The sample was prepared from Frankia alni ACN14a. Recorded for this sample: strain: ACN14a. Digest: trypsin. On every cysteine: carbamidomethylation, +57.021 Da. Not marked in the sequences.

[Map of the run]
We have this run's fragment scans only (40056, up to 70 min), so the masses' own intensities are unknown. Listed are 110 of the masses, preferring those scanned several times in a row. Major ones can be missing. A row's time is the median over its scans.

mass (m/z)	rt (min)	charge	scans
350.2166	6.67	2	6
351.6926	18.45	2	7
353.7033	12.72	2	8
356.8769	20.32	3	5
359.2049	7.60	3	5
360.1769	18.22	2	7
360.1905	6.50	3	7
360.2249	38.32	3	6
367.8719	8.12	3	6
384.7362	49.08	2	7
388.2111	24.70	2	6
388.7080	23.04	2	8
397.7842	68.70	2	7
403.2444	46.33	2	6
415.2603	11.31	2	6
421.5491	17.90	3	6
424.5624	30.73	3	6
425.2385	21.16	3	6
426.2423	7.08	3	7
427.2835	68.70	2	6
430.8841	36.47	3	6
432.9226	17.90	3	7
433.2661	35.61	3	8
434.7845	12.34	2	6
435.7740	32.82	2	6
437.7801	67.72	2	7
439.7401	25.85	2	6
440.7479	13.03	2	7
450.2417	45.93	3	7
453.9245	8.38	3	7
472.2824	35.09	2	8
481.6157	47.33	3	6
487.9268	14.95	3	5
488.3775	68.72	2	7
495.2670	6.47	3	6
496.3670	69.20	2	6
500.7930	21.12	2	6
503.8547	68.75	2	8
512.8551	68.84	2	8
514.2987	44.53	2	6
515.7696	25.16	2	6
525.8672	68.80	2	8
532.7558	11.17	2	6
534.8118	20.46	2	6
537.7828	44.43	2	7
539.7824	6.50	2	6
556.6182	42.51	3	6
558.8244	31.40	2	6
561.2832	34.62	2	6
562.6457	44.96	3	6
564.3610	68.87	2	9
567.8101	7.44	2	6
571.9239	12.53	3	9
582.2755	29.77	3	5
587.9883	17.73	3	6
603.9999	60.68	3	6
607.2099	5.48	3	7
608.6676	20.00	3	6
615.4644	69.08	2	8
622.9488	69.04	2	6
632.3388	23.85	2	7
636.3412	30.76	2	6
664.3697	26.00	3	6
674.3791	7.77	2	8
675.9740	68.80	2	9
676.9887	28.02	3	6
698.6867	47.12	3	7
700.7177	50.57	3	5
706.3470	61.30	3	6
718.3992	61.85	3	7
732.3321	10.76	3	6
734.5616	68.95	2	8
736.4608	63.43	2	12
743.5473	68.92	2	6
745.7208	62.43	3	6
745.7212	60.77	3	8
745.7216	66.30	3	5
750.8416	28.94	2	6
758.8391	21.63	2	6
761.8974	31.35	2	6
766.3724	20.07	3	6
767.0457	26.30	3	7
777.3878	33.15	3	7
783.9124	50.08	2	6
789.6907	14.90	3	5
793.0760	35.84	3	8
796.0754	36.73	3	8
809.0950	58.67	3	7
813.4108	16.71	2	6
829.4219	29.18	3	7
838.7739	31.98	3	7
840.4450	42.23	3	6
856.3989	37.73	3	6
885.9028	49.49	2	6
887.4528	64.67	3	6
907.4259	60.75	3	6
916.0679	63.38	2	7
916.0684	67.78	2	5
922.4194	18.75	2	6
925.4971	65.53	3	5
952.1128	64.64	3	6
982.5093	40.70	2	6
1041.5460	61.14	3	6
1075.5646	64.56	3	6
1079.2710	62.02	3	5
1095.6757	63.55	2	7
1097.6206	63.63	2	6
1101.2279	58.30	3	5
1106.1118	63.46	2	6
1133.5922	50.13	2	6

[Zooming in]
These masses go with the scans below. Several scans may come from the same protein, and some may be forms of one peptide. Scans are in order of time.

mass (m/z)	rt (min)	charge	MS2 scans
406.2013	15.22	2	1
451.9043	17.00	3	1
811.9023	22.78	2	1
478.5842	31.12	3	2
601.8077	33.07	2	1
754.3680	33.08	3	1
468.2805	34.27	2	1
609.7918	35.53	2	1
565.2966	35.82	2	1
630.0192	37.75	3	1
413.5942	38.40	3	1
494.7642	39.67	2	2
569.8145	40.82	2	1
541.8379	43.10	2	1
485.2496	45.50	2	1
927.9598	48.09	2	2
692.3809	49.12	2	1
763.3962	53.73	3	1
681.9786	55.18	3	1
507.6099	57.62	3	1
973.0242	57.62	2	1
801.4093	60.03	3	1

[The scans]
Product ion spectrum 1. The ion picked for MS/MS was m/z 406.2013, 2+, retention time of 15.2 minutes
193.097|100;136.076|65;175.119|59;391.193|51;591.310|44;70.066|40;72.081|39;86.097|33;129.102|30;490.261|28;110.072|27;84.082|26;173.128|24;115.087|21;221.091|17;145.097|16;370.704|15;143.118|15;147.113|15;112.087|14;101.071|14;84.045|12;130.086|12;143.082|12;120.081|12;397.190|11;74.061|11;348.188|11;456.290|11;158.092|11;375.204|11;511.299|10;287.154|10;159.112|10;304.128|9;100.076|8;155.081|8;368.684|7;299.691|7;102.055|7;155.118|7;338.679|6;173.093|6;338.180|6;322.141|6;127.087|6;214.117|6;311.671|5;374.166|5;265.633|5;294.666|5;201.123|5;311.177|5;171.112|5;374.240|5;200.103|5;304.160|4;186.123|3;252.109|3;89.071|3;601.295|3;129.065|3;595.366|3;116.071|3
Explained peaks: 175.119 is y_1, 304.160 is y_2, 391.193 is y_3, 490.261 is y_4, 591.310 is y_5, 221.091 is b_2, 322.141 is b_3, 158.092 is y_1-NH3, 374.166 is y_3-NH3, 287.154 is y_5-H2O²⁺, 368.684 is y_6-H2O²⁺, 304.128 is b_3-H2O, 193.097 is a_2, 397.190 is precursor-H2O²⁺, 173.128 is internal-TV-CO, 201.123 is internal-TV, 72.081 is Imm-V, 74.061 is Imm-T, 84.045 is Imm-E-H2O, 102.055 is Imm-E, 112.087 is Imm-R-NH3, 136.076 is Imm-Y
Sequence: GYTVSER
How sure: high
Source protein: Glucose-1-phosphate adenylyltransferase (glgC, Q0RH38)

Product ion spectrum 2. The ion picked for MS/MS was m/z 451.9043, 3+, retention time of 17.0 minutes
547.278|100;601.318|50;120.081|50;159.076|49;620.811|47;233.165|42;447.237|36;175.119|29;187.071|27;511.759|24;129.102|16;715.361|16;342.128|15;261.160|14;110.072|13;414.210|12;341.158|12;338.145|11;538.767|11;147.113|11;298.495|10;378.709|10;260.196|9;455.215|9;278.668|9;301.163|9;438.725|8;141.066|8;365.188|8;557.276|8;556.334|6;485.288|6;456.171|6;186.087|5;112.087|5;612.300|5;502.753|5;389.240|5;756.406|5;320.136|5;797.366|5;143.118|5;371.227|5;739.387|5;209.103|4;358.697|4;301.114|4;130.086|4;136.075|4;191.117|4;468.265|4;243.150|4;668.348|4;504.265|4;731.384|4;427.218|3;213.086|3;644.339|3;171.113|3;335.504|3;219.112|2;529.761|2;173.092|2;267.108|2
Explained peaks: 175.119 is y_1, 485.288 is y_4, 243.150 is y_4²⁺, 556.334 is y_5, 278.668 is y_5²⁺, 756.406 is y_7, 378.709 is y_7²⁺, 447.237 is y_8²⁺, 511.759 is y_9²⁺, 547.278 is y_10²⁺, 365.188 is y_10³⁺, 620.811 is y_11²⁺, 414.210 is y_11³⁺, 261.160 is b_2, 468.265 is y_4-NH3, 668.348 is y_6-NH3, 739.387 is y_7-NH3, 438.725 is y_8-NH3²⁺, 502.753 is y_9-H2O²⁺, 538.767 is y_10-NH3²⁺, 612.300 is y_11-NH3²⁺, 233.165 is a_2, 191.117 is internal-FA-CO, 209.103 is internal-HA, 219.112 is internal-FA, 267.108 is internal-EH, 320.136 is internal-AEH-H2O, 338.145 is internal-AEH, 110.072 is Imm-H, 112.087 is Imm-R-NH3, 120.081 is Imm-F
Sequence: LFAEHAEAPGRR
How sure: high
Source protein: Tyrosine--tRNA ligase (tyrS, Q0RCE1)
Likely interfering peptide: DANPDEIK, charge 2, m/z 451.22; its peaks: 147.113 is y_1, 187.071 is b_2, 260.196 is y_2, 301.114 is b_3, 389.240 is y_3, 504.265 is y_4, 601.318 is y_5, 715.361 is y_6

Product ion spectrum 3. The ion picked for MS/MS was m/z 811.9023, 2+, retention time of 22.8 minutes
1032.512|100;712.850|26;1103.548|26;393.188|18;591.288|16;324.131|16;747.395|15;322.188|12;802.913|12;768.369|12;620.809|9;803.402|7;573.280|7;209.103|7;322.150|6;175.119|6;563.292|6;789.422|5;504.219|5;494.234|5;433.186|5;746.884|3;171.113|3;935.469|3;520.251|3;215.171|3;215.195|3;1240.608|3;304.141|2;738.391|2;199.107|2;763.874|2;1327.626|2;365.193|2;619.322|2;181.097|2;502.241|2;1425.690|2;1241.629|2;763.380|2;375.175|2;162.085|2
Explained peaks: 175.119 is y_1, 322.188 is y_2, 619.322 is y_5, 935.469 is y_9, 1032.512 is y_10, 1103.548 is y_11, 1240.608 is y_12, 620.809 is y_12²⁺, 1327.626 is y_13, 712.850 is y_14²⁺, 763.380 is y_15²⁺, 199.107 is b_2, 520.251 is b_5, 591.288 is b_6, 181.097 is b_2-H2O, 502.241 is b_5-H2O, 573.280 is b_6-H2O, 171.113 is a_2, 563.292 is a_6, 209.103 is internal-HA, 304.141 is internal-PSH-H2O, 322.150 is internal-PSH, 393.188 is internal-PSHA
Sequence: PTPSHAPGGTTPAEFR
How sure: high
Source protein: GTPase Era (era, Q0RP71)

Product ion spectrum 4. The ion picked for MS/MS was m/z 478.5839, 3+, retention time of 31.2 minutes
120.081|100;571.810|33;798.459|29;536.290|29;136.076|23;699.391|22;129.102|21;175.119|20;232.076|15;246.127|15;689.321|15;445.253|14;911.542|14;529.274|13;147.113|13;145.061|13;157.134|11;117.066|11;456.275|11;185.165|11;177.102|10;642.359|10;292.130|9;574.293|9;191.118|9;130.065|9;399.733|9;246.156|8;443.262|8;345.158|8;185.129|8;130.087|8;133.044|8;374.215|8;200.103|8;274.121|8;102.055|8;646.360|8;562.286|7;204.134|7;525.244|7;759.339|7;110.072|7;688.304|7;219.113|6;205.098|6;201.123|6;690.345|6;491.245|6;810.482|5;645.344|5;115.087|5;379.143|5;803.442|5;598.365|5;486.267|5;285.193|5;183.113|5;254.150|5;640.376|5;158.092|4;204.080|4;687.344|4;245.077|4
Explained peaks: 147.113 is y_1, 204.134 is y_2, 486.267 is y_5, 699.391 is y_7, 798.459 is y_8, 399.733 is y_8²⁺, 911.542 is y_9, 456.275 is y_9²⁺, 536.290 is y_10²⁺, 571.810 is y_11²⁺, 645.344 is y_12²⁺, 145.061 is b_2, 292.130 is b_3, 129.102 is y_1-H2O, 130.087 is y_1-NH3, 274.121 is b_3-H2O, 345.158 is b_4-H2O, 117.066 is a_2, 177.102 is internal-GF-CO, 191.118 is internal-FA-CO, 204.080 is internal-AC-CO, 205.098 is internal-GF, 219.113 is internal-FA, 232.076 is internal-AC, 379.143 is internal-FAC, 120.081 is Imm-F, 133.044 is Imm-C(cam)
Sequence: SGFACLVGRPNAGK
How sure: high
Source protein: GTPase Era (era, Q0RP71)
Likely interfering peptide: KLQFEVDEAQAR, charge 3, m/z 478.58; its peaks: 175.119 is y_1, 246.156 is y_2, 374.215 is y_3, 445.253 is y_4, 574.293 is y_5, 646.360 is b_5, 689.321 is y_6

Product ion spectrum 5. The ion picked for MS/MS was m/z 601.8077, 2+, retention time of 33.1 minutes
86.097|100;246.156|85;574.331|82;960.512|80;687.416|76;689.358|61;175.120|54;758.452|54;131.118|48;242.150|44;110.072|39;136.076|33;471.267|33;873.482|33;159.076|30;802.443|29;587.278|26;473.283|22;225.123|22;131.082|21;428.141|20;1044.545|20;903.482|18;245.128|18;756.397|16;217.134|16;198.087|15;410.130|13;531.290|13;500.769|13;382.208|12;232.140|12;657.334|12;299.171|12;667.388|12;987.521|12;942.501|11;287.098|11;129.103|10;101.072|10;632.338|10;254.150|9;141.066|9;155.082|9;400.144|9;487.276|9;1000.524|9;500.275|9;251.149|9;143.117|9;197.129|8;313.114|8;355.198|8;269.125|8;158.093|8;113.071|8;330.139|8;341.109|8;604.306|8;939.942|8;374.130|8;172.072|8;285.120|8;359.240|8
Explained peaks: 175.120 is y_1, 246.156 is y_2, 359.240 is y_3, 473.283 is y_4, 574.331 is y_5, 687.416 is y_6, 758.452 is y_7, 873.482 is y_8, 987.521 is y_9, 1044.545 is y_10, 159.076 is b_2, 330.139 is b_4, 158.093 is y_1-NH3, 141.066 is b_2-H2O, 198.087 is b_3-H2O, 313.114 is b_4-NH3, 428.141 is b_5-NH3, 131.082 is a_2, 172.072 is internal-GN, 287.098 is internal-GND, 299.171 is internal-NLA, 374.130 is internal-SGND, 86.097 is Imm-L/I
Sequence: ASGNDALTNLAR
How sure: high
Source protein: Lipoprotein (FRAAL6527, Q0RBN4)

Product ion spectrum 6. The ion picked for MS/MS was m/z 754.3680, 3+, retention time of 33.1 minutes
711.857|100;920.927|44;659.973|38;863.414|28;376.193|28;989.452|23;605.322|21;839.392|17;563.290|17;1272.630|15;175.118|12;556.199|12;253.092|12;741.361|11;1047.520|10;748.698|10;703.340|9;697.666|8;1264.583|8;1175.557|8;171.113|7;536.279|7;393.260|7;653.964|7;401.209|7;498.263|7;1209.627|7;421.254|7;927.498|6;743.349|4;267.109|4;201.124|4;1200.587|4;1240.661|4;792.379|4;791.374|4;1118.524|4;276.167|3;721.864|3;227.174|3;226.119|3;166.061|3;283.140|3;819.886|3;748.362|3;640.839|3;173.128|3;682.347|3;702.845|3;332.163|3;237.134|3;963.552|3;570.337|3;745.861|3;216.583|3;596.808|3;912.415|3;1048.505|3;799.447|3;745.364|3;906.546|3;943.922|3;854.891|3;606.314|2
Explained peaks: 175.118 is y_1, 376.193 is y_4, 741.361 is y_7, 563.290 is y_10²⁺, 711.857 is y_13²⁺, 819.886 is y_15²⁺, 863.414 is y_16²⁺, 920.927 is y_17²⁺, 989.452 is y_18²⁺, 659.973 is y_18³⁺, 697.666 is y_19³⁺, 171.113 is b_2, 421.254 is b_4, 536.279 is b_5, 839.392 is b_8, 702.845 is y_13-H2O²⁺, 703.340 is y_13-NH3²⁺, 854.891 is y_16-NH3²⁺, 912.415 is y_17-NH3²⁺, 393.260 is a_4, 748.362 is precursor-H2O³⁺, 748.698 is precursor-NH3³⁺, 227.174 is internal-LI, 253.092 is internal-HD, 682.347 is internal-PAELRD
Sequence: GLIHDSTDPAELRDHLDSGGR
How sure: high
Source protein: Tyrosine--tRNA ligase (tyrS, Q0RCE1)

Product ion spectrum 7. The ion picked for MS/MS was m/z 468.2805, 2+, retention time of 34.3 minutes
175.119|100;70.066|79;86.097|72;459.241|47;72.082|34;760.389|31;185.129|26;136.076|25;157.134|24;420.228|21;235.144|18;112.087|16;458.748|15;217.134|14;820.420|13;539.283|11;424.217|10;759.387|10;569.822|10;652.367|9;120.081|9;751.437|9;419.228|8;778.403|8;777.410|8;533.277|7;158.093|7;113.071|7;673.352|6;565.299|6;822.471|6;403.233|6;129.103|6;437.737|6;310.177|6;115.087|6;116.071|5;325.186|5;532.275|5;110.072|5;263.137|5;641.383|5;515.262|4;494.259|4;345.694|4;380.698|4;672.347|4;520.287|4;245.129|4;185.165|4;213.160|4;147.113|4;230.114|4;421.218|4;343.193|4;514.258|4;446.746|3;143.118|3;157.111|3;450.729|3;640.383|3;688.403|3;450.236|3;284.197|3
Explained peaks: 147.113 is y_1, 310.177 is y_2, 539.283 is y_4, 652.367 is y_5, 751.437 is y_6, 822.471 is y_7, 185.129 is b_2, 284.197 is b_3, 129.103 is y_1-H2O, 420.228 is y_3-H2O, 157.134 is a_2, 72.082 is Imm-V, 86.097 is Imm-L/I, 136.076 is Imm-Y
Sequence: IAVLTQYK
How sure: high
Source protein: Glucose-1-phosphate adenylyltransferase (glgC, Q0RH38)

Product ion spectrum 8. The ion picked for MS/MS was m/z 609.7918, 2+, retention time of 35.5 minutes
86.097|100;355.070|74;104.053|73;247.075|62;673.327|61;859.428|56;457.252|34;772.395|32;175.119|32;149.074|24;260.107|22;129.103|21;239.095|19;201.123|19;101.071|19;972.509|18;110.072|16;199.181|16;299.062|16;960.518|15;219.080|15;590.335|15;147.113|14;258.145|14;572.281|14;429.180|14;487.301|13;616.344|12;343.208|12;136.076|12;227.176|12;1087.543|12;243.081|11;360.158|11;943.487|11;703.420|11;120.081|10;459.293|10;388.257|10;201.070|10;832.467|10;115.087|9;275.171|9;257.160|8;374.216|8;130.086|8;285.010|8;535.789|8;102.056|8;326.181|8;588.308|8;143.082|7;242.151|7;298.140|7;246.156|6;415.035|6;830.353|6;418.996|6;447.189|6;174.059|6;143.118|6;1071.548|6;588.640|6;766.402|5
Explained peaks: 175.119 is y_1, 246.156 is y_2, 343.208 is y_3, 457.252 is y_4, 572.281 is y_5, 673.327 is y_6, 772.395 is y_7, 859.428 is y_8, 972.509 is y_9, 1087.543 is y_10, 247.075 is b_2, 360.158 is b_3, 447.189 is b_4, 326.181 is y_3-NH3, 429.180 is b_4-H2O, 219.080 is a_2, 201.123 is internal-LS, 86.097 is Imm-L/I, 104.053 is Imm-M
Sequence: MDLSVTDNPAR
How sure: high
Source protein: N-acetyltransferase domain-containing protein (FRAAL0707, Q0RSS9)

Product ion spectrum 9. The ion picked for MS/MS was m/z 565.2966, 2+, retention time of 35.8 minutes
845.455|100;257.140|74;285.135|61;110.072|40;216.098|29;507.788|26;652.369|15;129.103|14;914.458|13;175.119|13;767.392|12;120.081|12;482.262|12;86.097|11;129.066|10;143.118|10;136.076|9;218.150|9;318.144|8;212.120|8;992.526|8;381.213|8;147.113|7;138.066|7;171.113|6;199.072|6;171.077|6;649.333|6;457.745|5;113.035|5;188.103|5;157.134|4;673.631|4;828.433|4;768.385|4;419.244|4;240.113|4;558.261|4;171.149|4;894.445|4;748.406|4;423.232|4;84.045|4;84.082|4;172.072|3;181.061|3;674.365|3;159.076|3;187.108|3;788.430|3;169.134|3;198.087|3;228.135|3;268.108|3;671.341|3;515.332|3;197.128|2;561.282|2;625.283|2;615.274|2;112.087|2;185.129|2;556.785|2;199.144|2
Explained peaks: 175.119 is y_1, 419.244 is y_3, 649.333 is y_5, 748.406 is y_6, 845.455 is y_7, 423.232 is y_7²⁺, 992.526 is y_8, 285.135 is b_2, 828.433 is y_7-NH3, 257.140 is a_2, 556.785 is precursor-NH3²⁺, 169.134 is internal-PV-CO, 197.128 is internal-PV, 558.261 is internal-PVTEM, 671.341 is internal-PVTEMI, 84.045 is Imm-E-H2O, 86.097 is Imm-L/I, 110.072 is Imm-H, 112.087 is Imm-R-NH3, 120.081 is Imm-F
Sequence: HFPVTEMIR
How sure: high
Source protein: Tyrosine--tRNA ligase (tyrS, Q0RCE1)
Likely interfering peptide: TNFDGITYAK, charge 2, m/z 565.28; its peaks: 147.113 is y_1, 216.098 is b_2, 218.150 is y_2, 381.213 is y_3, 482.262 is y_4, 652.369 is y_6, 767.392 is y_7, 914.458 is y_8

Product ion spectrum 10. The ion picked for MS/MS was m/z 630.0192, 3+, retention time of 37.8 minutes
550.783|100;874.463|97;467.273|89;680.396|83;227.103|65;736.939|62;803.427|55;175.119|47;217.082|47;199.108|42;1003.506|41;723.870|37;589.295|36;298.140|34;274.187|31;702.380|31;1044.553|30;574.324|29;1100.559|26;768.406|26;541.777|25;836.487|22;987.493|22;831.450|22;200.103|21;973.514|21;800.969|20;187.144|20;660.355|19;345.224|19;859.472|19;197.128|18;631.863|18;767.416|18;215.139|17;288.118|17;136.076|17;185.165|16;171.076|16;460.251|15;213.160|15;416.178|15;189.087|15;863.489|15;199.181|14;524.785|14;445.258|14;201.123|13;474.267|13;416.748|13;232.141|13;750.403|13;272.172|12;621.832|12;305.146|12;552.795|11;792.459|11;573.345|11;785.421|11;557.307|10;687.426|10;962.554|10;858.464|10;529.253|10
Explained peaks: 175.119 is y_1, 272.172 is y_2, 416.748 is y_7²⁺, 467.273 is y_8²⁺, 524.785 is y_9²⁺, 574.324 is y_10²⁺, 680.396 is y_12²⁺, 736.939 is y_13²⁺, 800.969 is y_14²⁺, 836.487 is y_15²⁺, 217.082 is b_2, 288.118 is b_3, 416.178 is b_4, 792.459 is y_14-NH3²⁺, 189.087 is a_2
Sequence: TDAQLVLVDTPGLHRPR
How sure: high
Source protein: GTPase Era (era, Q0RP71)
Likely interfering peptide: GTPEATLEDVAR, charge 2, m/z 629.82; its peaks: 345.224 is y_3, 460.251 is y_4, 589.295 is y_5, 702.380 is y_6, 803.427 is y_7, 874.463 is y_8, 1003.506 is y_9, 1100.559 is y_10

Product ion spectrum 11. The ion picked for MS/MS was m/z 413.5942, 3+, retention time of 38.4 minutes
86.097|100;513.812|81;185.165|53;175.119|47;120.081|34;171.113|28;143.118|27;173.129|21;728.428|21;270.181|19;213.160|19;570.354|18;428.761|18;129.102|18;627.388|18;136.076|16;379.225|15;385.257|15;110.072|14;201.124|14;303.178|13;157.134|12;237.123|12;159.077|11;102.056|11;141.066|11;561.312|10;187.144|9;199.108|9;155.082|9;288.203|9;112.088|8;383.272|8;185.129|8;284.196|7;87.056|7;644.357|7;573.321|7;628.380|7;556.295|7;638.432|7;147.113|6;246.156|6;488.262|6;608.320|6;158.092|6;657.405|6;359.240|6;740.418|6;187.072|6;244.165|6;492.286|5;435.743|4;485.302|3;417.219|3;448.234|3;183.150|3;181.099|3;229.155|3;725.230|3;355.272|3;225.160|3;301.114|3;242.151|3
Explained peaks: 175.119 is y_1, 573.321 is y_6, 644.357 is y_7, 379.225 is y_8²⁺, 428.761 is y_9²⁺, 485.302 is y_10²⁺, 513.812 is y_11²⁺, 570.354 is y_12²⁺, 213.160 is b_2, 270.181 is b_3, 158.092 is y_1-NH3, 556.295 is y_6-NH3, 740.418 is y_8-NH3, 185.165 is a_2, 143.118 is internal-LG-CO, 157.134 is internal-LA-CO, 171.113 is internal-LG, 185.129 is internal-LA, 242.151 is internal-LAG, 284.196 is internal-LGL, 86.097 is Imm-L/I, 112.088 is Imm-R-NH3
Sequence: VLGLVLAGGAGRR
How sure: high
Source protein: Glucose-1-phosphate adenylyltransferase (glgC, Q0RH38)

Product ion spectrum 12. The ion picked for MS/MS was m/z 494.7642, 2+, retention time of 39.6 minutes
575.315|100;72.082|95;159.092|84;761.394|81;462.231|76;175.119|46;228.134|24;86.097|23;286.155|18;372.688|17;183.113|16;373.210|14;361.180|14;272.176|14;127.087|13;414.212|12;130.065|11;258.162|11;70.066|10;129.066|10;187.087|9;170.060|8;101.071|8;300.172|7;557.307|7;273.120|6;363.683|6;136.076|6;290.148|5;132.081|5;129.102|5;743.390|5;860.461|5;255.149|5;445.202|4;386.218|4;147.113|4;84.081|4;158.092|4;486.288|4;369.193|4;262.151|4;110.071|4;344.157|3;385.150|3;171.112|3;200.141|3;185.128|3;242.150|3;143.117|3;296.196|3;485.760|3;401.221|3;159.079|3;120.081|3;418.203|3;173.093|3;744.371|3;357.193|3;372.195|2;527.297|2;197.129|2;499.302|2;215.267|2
Explained peaks: 175.119 is y_1, 290.148 is y_2, 361.180 is y_3, 462.231 is y_4, 575.315 is y_5, 761.394 is y_6, 860.461 is y_7, 129.066 is b_2, 228.134 is b_3, 414.212 is b_4, 527.297 is b_5, 158.092 is y_1-NH3, 273.120 is y_2-NH3, 344.157 is y_3-NH3, 445.202 is y_4-NH3, 557.307 is y_5-H2O, 743.390 is y_6-H2O, 744.371 is y_6-NH3, 372.195 is y_6-H2O²⁺, 372.688 is y_6-NH3²⁺, 101.071 is a_2, 200.141 is a_3, 386.218 is a_4, 499.302 is a_5, 485.760 is precursor-H2O²⁺, 143.117 is internal-AV-CO, 171.112 is internal-AV, 173.093 is internal-TA, 258.162 is internal-VW-CO, 272.176 is internal-WL-CO, 286.155 is internal-VW, 300.172 is internal-WL, 357.193 is internal-AVW, 401.221 is internal-WLT, 72.082 is Imm-V, 86.097 is Imm-L/I, 159.092 is Imm-W
Sequence: GAVWLTADR
How sure: high
Source protein: Tyrosine--tRNA ligase (tyrS, Q0RCE1)

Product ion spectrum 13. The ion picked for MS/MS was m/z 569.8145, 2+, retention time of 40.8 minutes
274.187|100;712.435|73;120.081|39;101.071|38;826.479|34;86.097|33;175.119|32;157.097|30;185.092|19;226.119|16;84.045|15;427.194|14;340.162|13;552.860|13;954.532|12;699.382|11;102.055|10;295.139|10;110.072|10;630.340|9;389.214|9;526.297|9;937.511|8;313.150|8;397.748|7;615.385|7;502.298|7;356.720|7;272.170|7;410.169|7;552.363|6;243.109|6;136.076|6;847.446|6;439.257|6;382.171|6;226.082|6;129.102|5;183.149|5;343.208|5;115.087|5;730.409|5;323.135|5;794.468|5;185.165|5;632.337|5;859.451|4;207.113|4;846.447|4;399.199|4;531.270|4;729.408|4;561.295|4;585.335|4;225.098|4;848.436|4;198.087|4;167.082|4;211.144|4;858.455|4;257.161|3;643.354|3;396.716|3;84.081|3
Explained peaks: 175.119 is y_1, 274.187 is y_2, 389.214 is y_3, 502.298 is y_4, 615.385 is y_5, 712.435 is y_6, 356.720 is y_6²⁺, 826.479 is y_7, 954.532 is y_8, 526.297 is y_9²⁺, 185.092 is b_2, 313.150 is b_3, 427.194 is b_4, 257.161 is y_2-NH3, 937.511 is y_8-NH3, 167.082 is b_2-H2O, 295.139 is b_3-H2O, 410.169 is b_4-NH3, 157.097 is a_2, 399.199 is a_4, 561.295 is precursor-NH3²⁺, 183.149 is internal-PL-CO, 211.144 is internal-PL, 226.119 is internal-PQ, 243.109 is internal-QN, 340.162 is internal-PQN, 439.257 is internal-PLLD, 84.045 is Imm-Q-NH3, 86.097 is Imm-L/I, 101.071 is Imm-Q
Sequence: SPQNPLLDVR
How sure: high
Source protein: GTPase Era (era, Q0RP71)

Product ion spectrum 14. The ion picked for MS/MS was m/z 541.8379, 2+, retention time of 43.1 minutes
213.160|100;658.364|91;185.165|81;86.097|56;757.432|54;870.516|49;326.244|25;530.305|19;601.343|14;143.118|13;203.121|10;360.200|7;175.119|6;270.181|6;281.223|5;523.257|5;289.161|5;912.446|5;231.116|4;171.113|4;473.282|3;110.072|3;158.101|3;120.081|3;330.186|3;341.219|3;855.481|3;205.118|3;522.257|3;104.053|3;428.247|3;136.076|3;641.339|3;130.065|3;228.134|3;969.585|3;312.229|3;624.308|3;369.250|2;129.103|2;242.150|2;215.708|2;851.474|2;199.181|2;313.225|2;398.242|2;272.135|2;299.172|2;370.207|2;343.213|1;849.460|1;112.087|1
Against scan 11, this peptide measures about 156.10 Da lighter. Recurring here: scan 11's b_2, b_3 and y_1.
Explained peaks: 175.119 is y_1, 360.200 is y_4, 601.343 is y_7, 870.516 is y_10, 213.160 is b_2, 270.181 is b_3, 185.165 is a_2, 143.118 is internal-LG-CO, 171.113 is internal-LG, 242.150 is internal-LAG, 299.172 is internal-LAGG, 326.244 is internal-LVL, 341.219 is internal-VLAG, 86.097 is Imm-L/I, 112.087 is Imm-R-NH3
Sequence: VLGLVLAGGAGR
How sure: medium
Also possible: VLGLVALGGAGR, very low
Source protein: Glucose-1-phosphate adenylyltransferase (glgC, Q0RH38), if the peptide is right

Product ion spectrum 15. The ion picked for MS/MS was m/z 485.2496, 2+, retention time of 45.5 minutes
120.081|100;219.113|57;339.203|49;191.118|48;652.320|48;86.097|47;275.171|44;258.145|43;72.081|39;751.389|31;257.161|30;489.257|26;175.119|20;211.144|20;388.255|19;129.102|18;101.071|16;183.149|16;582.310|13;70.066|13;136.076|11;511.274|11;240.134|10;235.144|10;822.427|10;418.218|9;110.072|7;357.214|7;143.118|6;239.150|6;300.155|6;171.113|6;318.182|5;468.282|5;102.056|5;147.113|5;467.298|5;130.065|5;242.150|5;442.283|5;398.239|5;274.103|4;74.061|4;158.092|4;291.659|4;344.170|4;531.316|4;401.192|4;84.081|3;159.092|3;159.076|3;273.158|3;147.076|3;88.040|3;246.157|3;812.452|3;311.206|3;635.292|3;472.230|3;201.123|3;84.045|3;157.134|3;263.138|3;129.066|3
Explained peaks: 175.119 is y_1, 418.218 is y_3, 489.257 is y_4, 652.320 is y_5, 751.389 is y_6, 822.427 is y_7, 219.113 is b_2, 318.182 is b_3, 158.092 is y_1-NH3, 344.170 is y_2-NH3, 401.192 is y_3-NH3, 472.230 is y_4-NH3, 635.292 is y_5-NH3, 191.118 is a_2, 101.071 is internal-AG-CO, 129.066 is internal-AG, 143.118 is internal-AV-CO, 171.113 is internal-AV, 235.144 is internal-VY-CO, 263.138 is internal-VY, 72.081 is Imm-V, 120.081 is Imm-F, 136.076 is Imm-Y, 159.092 is Imm-W
Sequence: FAVYAGWR
How sure: high
Source protein: Methyltransferase (FRAAL4892, Q0RG56)

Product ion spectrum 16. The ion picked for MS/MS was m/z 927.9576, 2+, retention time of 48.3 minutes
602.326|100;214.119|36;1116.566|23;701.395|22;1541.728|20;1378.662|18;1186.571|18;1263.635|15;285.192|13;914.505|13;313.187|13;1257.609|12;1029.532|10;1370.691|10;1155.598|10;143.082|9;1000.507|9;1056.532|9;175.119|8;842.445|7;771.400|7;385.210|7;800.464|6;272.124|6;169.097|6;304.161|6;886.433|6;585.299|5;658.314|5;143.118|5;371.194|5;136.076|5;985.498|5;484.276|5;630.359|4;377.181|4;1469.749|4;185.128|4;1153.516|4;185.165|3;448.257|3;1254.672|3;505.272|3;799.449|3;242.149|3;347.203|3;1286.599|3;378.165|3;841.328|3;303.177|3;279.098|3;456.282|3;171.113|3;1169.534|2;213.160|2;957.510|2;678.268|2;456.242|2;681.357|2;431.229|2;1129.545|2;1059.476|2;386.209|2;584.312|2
Explained peaks: 175.119 is y_1, 347.203 is y_3, 505.272 is y_5, 602.326 is y_6, 701.395 is y_7, 800.464 is y_8, 914.505 is y_9, 1029.532 is y_10, 1116.566 is y_11, 1263.635 is y_12, 1378.662 is y_13, 1541.728 is y_14, 143.082 is b_2, 214.119 is b_3, 313.187 is b_4, 1153.516 is b_11, 431.229 is y_4-NH3, 584.312 is y_6-H2O, 585.299 is y_6-NH3, 285.192 is a_4, 143.118 is internal-AV-CO, 171.113 is internal-AV, 242.149 is internal-AAV, 279.098 is internal-YD, 378.165 is internal-VYD, 136.076 is Imm-Y
Sequence: AAAVYDFSDNVVPGTTAR picked at isotope +1
How sure: high
Source protein: Glucose-1-phosphate adenylyltransferase (glgC, Q0RH38)

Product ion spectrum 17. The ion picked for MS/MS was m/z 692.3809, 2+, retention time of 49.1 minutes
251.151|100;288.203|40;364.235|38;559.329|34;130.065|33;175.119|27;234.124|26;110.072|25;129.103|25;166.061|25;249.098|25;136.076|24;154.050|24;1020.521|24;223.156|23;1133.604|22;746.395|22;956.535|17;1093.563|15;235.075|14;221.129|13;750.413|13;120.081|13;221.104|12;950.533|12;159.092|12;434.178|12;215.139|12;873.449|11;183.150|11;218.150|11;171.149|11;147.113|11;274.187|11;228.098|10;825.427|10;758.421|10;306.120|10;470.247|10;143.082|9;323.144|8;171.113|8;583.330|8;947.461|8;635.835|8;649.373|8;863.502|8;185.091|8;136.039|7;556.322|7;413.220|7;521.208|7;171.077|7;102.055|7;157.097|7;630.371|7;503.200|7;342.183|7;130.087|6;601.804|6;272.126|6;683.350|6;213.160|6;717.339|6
Explained peaks: 147.113 is y_1, 218.150 is y_2, 559.329 is y_5, 630.371 is y_6, 758.421 is y_8, 873.449 is y_9, 1020.521 is y_10, 1133.604 is y_11, 635.835 is y_12²⁺, 251.151 is b_2, 364.235 is b_3, 683.350 is b_6, 342.183 is b_6²⁺, 825.427 is b_8, 413.220 is b_8²⁺, 129.103 is y_1-H2O, 130.087 is y_1-NH3, 223.156 is a_2, 110.072 is Imm-H, 120.081 is Imm-F
Sequence: LHLFDGAAPMLAK
How sure: fairly high
Source protein: Methyltransferase (FRAAL4892, Q0RG56)

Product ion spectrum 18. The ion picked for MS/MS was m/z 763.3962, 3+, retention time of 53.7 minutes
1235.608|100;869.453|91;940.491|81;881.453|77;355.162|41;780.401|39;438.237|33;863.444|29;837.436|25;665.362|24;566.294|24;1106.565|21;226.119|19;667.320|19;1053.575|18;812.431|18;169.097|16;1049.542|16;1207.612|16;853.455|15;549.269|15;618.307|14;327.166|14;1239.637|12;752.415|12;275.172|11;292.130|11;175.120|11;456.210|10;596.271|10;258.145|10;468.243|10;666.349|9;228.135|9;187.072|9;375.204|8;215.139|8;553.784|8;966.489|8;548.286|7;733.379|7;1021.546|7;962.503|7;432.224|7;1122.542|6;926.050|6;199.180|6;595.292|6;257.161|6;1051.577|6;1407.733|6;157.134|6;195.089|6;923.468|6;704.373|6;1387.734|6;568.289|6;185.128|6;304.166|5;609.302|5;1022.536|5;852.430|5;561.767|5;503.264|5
Explained peaks: 275.172 is y_2, 438.237 is y_3, 566.294 is y_4, 665.362 is y_5, 812.431 is y_6, 869.453 is y_7, 940.491 is y_8, 1053.575 is y_9, 1239.637 is y_11, 1407.733 is y_13, 704.373 is y_13²⁺, 667.320 is b_5, 780.401 is b_6, 881.453 is b_7, 1049.542 is b_9, 1106.565 is b_10, 553.784 is b_10²⁺, 1235.608 is b_11, 618.307 is b_11²⁺, 257.161 is y_2-H2O, 258.145 is y_2-NH3, 548.286 is y_4-H2O, 549.269 is y_4-NH3, 852.430 is y_7-NH3, 923.468 is y_8-NH3, 863.444 is b_7-H2O, 432.224 is b_7-H2O²⁺, 609.302 is b_11-H2O²⁺, 752.415 is a_6, 853.455 is a_7, 1021.546 is a_9, 1207.612 is a_11, 157.134 is internal-AI-CO, 169.097 is internal-PA, 185.128 is internal-AI, 187.072 is internal-GE, 215.139 is internal-IT, 226.119 is internal-PAG, 228.135 is internal-VQ, 292.130 is internal-QY, 304.166 is internal-GFV, 327.166 is internal-TPAG, 355.162 is internal-PAGE, 375.204 is internal-FVQ, 468.243 is internal-PAGEI
Sequence: FRYEAITPAGEIAGFVQYQK
How sure: high
Source protein: N-acetyltransferase domain-containing protein (FRAAL0707, Q0RSS9)

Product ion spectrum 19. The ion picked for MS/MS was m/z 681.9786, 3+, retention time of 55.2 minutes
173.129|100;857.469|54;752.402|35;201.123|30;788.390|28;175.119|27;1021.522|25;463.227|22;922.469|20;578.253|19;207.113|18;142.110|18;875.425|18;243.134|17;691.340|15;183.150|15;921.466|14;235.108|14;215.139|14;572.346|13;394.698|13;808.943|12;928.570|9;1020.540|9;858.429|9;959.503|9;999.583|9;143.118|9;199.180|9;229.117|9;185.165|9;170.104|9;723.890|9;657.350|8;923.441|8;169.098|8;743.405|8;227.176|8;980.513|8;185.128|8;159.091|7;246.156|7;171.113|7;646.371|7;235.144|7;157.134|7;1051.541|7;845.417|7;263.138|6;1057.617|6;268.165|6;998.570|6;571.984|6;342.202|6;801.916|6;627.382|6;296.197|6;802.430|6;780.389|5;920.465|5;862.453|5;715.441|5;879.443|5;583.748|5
Explained peaks: -
Sequence: not identified

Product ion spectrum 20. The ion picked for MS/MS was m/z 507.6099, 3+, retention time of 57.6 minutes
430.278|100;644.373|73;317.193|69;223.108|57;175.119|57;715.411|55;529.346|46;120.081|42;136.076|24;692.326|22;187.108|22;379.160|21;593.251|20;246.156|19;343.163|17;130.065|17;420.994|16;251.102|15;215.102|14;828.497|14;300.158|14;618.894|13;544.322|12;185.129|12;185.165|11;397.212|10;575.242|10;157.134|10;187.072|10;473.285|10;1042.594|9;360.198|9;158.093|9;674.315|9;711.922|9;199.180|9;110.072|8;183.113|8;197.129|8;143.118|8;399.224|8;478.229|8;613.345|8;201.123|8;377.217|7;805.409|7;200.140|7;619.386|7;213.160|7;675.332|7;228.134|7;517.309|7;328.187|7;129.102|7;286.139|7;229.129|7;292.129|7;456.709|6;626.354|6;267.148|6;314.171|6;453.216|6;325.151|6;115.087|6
Explained peaks: 175.119 is y_1, 246.156 is y_2, 317.193 is y_3, 430.278 is y_4, 529.346 is y_5, 644.373 is y_6, 715.411 is y_7, 828.497 is y_8, 1042.594 is y_10, 251.102 is b_2, 379.160 is b_3, 478.229 is b_4, 593.251 is b_5, 692.326 is b_6, 805.409 is b_7, 158.093 is y_1-NH3, 229.129 is y_2-NH3, 575.242 is b_5-H2O, 674.315 is b_6-H2O, 223.108 is a_2, 157.134 is internal-LA-CO, 185.129 is internal-LA, 185.165 is internal-VL-CO, 187.072 is internal-AD, 187.108 is internal-VD-CO, 200.140 is internal-QV-CO, 213.160 is internal-VL, 215.102 is internal-VD, 228.134 is internal-QV, 286.139 is internal-ADV, 292.129 is internal-YQ, 300.158 is internal-LAD, 314.171 is internal-VDV, 328.187 is internal-DVL, 343.163 is internal-QVD, 399.224 is internal-DVLA, 136.076 is Imm-Y
Sequence: SYQVDVLADVLAAR picked at isotope +1
How sure: high
Source protein: GTPase Era (era, Q0RP71)

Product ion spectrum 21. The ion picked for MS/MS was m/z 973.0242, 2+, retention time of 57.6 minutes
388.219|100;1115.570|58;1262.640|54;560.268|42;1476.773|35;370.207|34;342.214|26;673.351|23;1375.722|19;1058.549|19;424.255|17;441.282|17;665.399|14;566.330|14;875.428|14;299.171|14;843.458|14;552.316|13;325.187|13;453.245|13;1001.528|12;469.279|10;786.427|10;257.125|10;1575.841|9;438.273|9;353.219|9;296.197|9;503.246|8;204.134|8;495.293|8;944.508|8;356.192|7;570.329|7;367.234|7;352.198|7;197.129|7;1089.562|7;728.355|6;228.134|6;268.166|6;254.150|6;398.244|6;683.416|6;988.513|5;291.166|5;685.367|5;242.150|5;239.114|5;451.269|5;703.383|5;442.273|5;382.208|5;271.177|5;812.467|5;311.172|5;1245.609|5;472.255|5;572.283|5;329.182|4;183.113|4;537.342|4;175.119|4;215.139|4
Explained peaks: 204.134 is y_2, 291.166 is y_3, 388.219 is y_4, 503.246 is y_5, 560.268 is y_6, 673.351 is y_7, 843.458 is y_9, 1058.549 is y_12, 1115.570 is y_13, 1262.640 is y_14, 1375.722 is y_15, 1476.773 is y_16, 1575.841 is y_17, 242.150 is b_3, 299.171 is b_4, 370.207 is b_5, 469.279 is b_6, 570.329 is b_7, 683.416 is b_8, 1245.609 is y_14-NH3, 352.198 is b_5-H2O, 451.269 is b_6-H2O, 552.316 is b_7-H2O, 665.399 is b_8-H2O, 812.467 is b_9-H2O, 271.177 is a_4, 342.214 is a_5, 441.282 is a_6, 197.129 is internal-TL-H2O, 215.139 is internal-TL, 228.134 is internal-GLG, 329.182 is internal-GAVT
Sequence: AGLGAVTLFGGGTGLIGDPSGK
How sure: high
Source protein: Tyrosine--tRNA ligase (tyrS, Q0RCE1)

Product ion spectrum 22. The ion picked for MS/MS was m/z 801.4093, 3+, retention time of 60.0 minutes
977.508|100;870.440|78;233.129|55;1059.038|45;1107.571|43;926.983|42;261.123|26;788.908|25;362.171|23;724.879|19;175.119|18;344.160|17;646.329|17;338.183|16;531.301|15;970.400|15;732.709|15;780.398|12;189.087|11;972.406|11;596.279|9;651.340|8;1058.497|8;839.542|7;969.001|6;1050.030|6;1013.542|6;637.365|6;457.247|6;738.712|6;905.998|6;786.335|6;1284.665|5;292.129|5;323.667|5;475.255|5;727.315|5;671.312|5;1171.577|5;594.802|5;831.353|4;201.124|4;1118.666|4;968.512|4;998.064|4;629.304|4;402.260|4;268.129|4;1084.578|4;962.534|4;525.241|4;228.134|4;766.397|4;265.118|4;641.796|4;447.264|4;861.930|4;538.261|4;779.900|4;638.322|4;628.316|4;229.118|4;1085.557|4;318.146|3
Explained peaks: 175.119 is y_1, 402.260 is y_3, 531.301 is y_4, 646.329 is y_5, 323.667 is y_5²⁺, 538.261 is y_9²⁺, 594.802 is y_10²⁺, 651.340 is y_11²⁺, 724.879 is y_12²⁺, 788.908 is y_13²⁺, 870.440 is y_14²⁺, 926.983 is y_15²⁺, 977.508 is y_16²⁺, 1059.038 is y_17²⁺, 1107.571 is y_18²⁺, 738.712 is y_18³⁺, 189.087 is b_2, 628.316 is y_5-H2O, 629.304 is y_5-NH3, 831.353 is y_7-NH3, 1058.497 is y_9-NH3, 1171.577 is y_10-NH3, 1284.665 is y_11-NH3, 779.900 is y_13-H2O²⁺, 780.398 is y_13-NH3²⁺, 861.930 is y_14-NH3²⁺, 969.001 is y_16-NH3²⁺, 1050.030 is y_17-H2O²⁺, 268.129 is b_3-H2O, 201.124 is internal-LS, 228.134 is internal-IN, 233.129 is internal-PY-CO, 261.123 is internal-PY, 265.118 is internal-YT, 292.129 is internal-YQ, 344.160 is internal-PYT-H2O, 362.171 is internal-PYT, 475.255 is internal-PYTL, 638.322 is internal-PYTLY
Sequence: TSPYTLYQFLINLSDDEARR
How sure: fairly high
Source protein: Tyrosine--tRNA ligase (tyrS, Q0RCE1)

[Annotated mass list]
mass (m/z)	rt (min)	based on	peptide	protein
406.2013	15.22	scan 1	GYTVSER	glgC
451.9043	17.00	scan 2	LFAEHAEAPGRR	tyrS
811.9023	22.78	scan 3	PTPSHAPGGTTPAEFR	era
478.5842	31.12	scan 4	SGFACLVGRPNAGK	era
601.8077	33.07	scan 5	ASGNDALTNLAR	Lipoprotein (Q0RBN4)
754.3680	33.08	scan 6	GLIHDSTDPAELRDHLDSGGR	tyrS
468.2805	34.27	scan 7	IAVLTQYK	glgC
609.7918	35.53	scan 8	MDLSVTDNPAR	N-acetyltransferase domain-containing protein (Q0RSS9)
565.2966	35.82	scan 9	HFPVTEMIR	tyrS
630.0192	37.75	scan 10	TDAQLVLVDTPGLHRPR	era
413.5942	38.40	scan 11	VLGLVLAGGAGRR	glgC
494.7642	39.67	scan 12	GAVWLTADR	tyrS
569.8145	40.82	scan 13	SPQNPLLDVR	era
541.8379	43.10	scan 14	VLGLVLAGGAGR (uncertain)	glgC, if the peptide is right
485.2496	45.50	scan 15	FAVYAGWR	Methyltransferase (Q0RG56)
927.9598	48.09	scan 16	AAAVYDFSDNVVPGTTAR picked at isotope +1	glgC
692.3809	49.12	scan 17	LHLFDGAAPMLAK	Methyltransferase (Q0RG56)
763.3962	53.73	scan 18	FRYEAITPAGEIAGFVQYQK	N-acetyltransferase domain-containing protein (Q0RSS9)
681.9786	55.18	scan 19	no label	-
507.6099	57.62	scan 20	SYQVDVLADVLAAR picked at isotope +1	era
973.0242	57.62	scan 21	AGLGAVTLFGGGTGLIGDPSGK	tyrS
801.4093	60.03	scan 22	TSPYTLYQFLINLSDDEARR	tyrS

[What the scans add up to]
- Scans 1, 7, 11 and 16: 4 peptides of Glucose-1-phosphate adenylyltransferase (glgC, Q0RH38). These scans cover residues 6-18, 55-62, 238-255 and 393-399 of its 412 residues. Scan 14 may belong here too.
- Scans 2, 6, 9, 12, 21 and 22: 6 peptides of Tyrosine--tRNA ligase (tyrS, Q0RCE1). These scans cover residues 13-33, 63-84, 145-153, 242-270 and 286-297 of its 429 residues.
- Scans 3, 4, 10, 13 and 20: 5 peptides of GTPase Era (era, Q0RP71). These scans cover residues 2-31, 64-80, 171-184 and 240-249 of its 314 residues.
- Scans 8 and 18: 2 peptides of N-acetyltransferase domain-containing protein (FRAAL0707, Q0RSS9). These scans cover residues 249-279 of its 344 residues.
- Scans 15 and 17: 2 peptides of Methyltransferase (FRAAL4892, Q0RG56). These scans cover residues 74-86 and 221-228 of its 229 residues.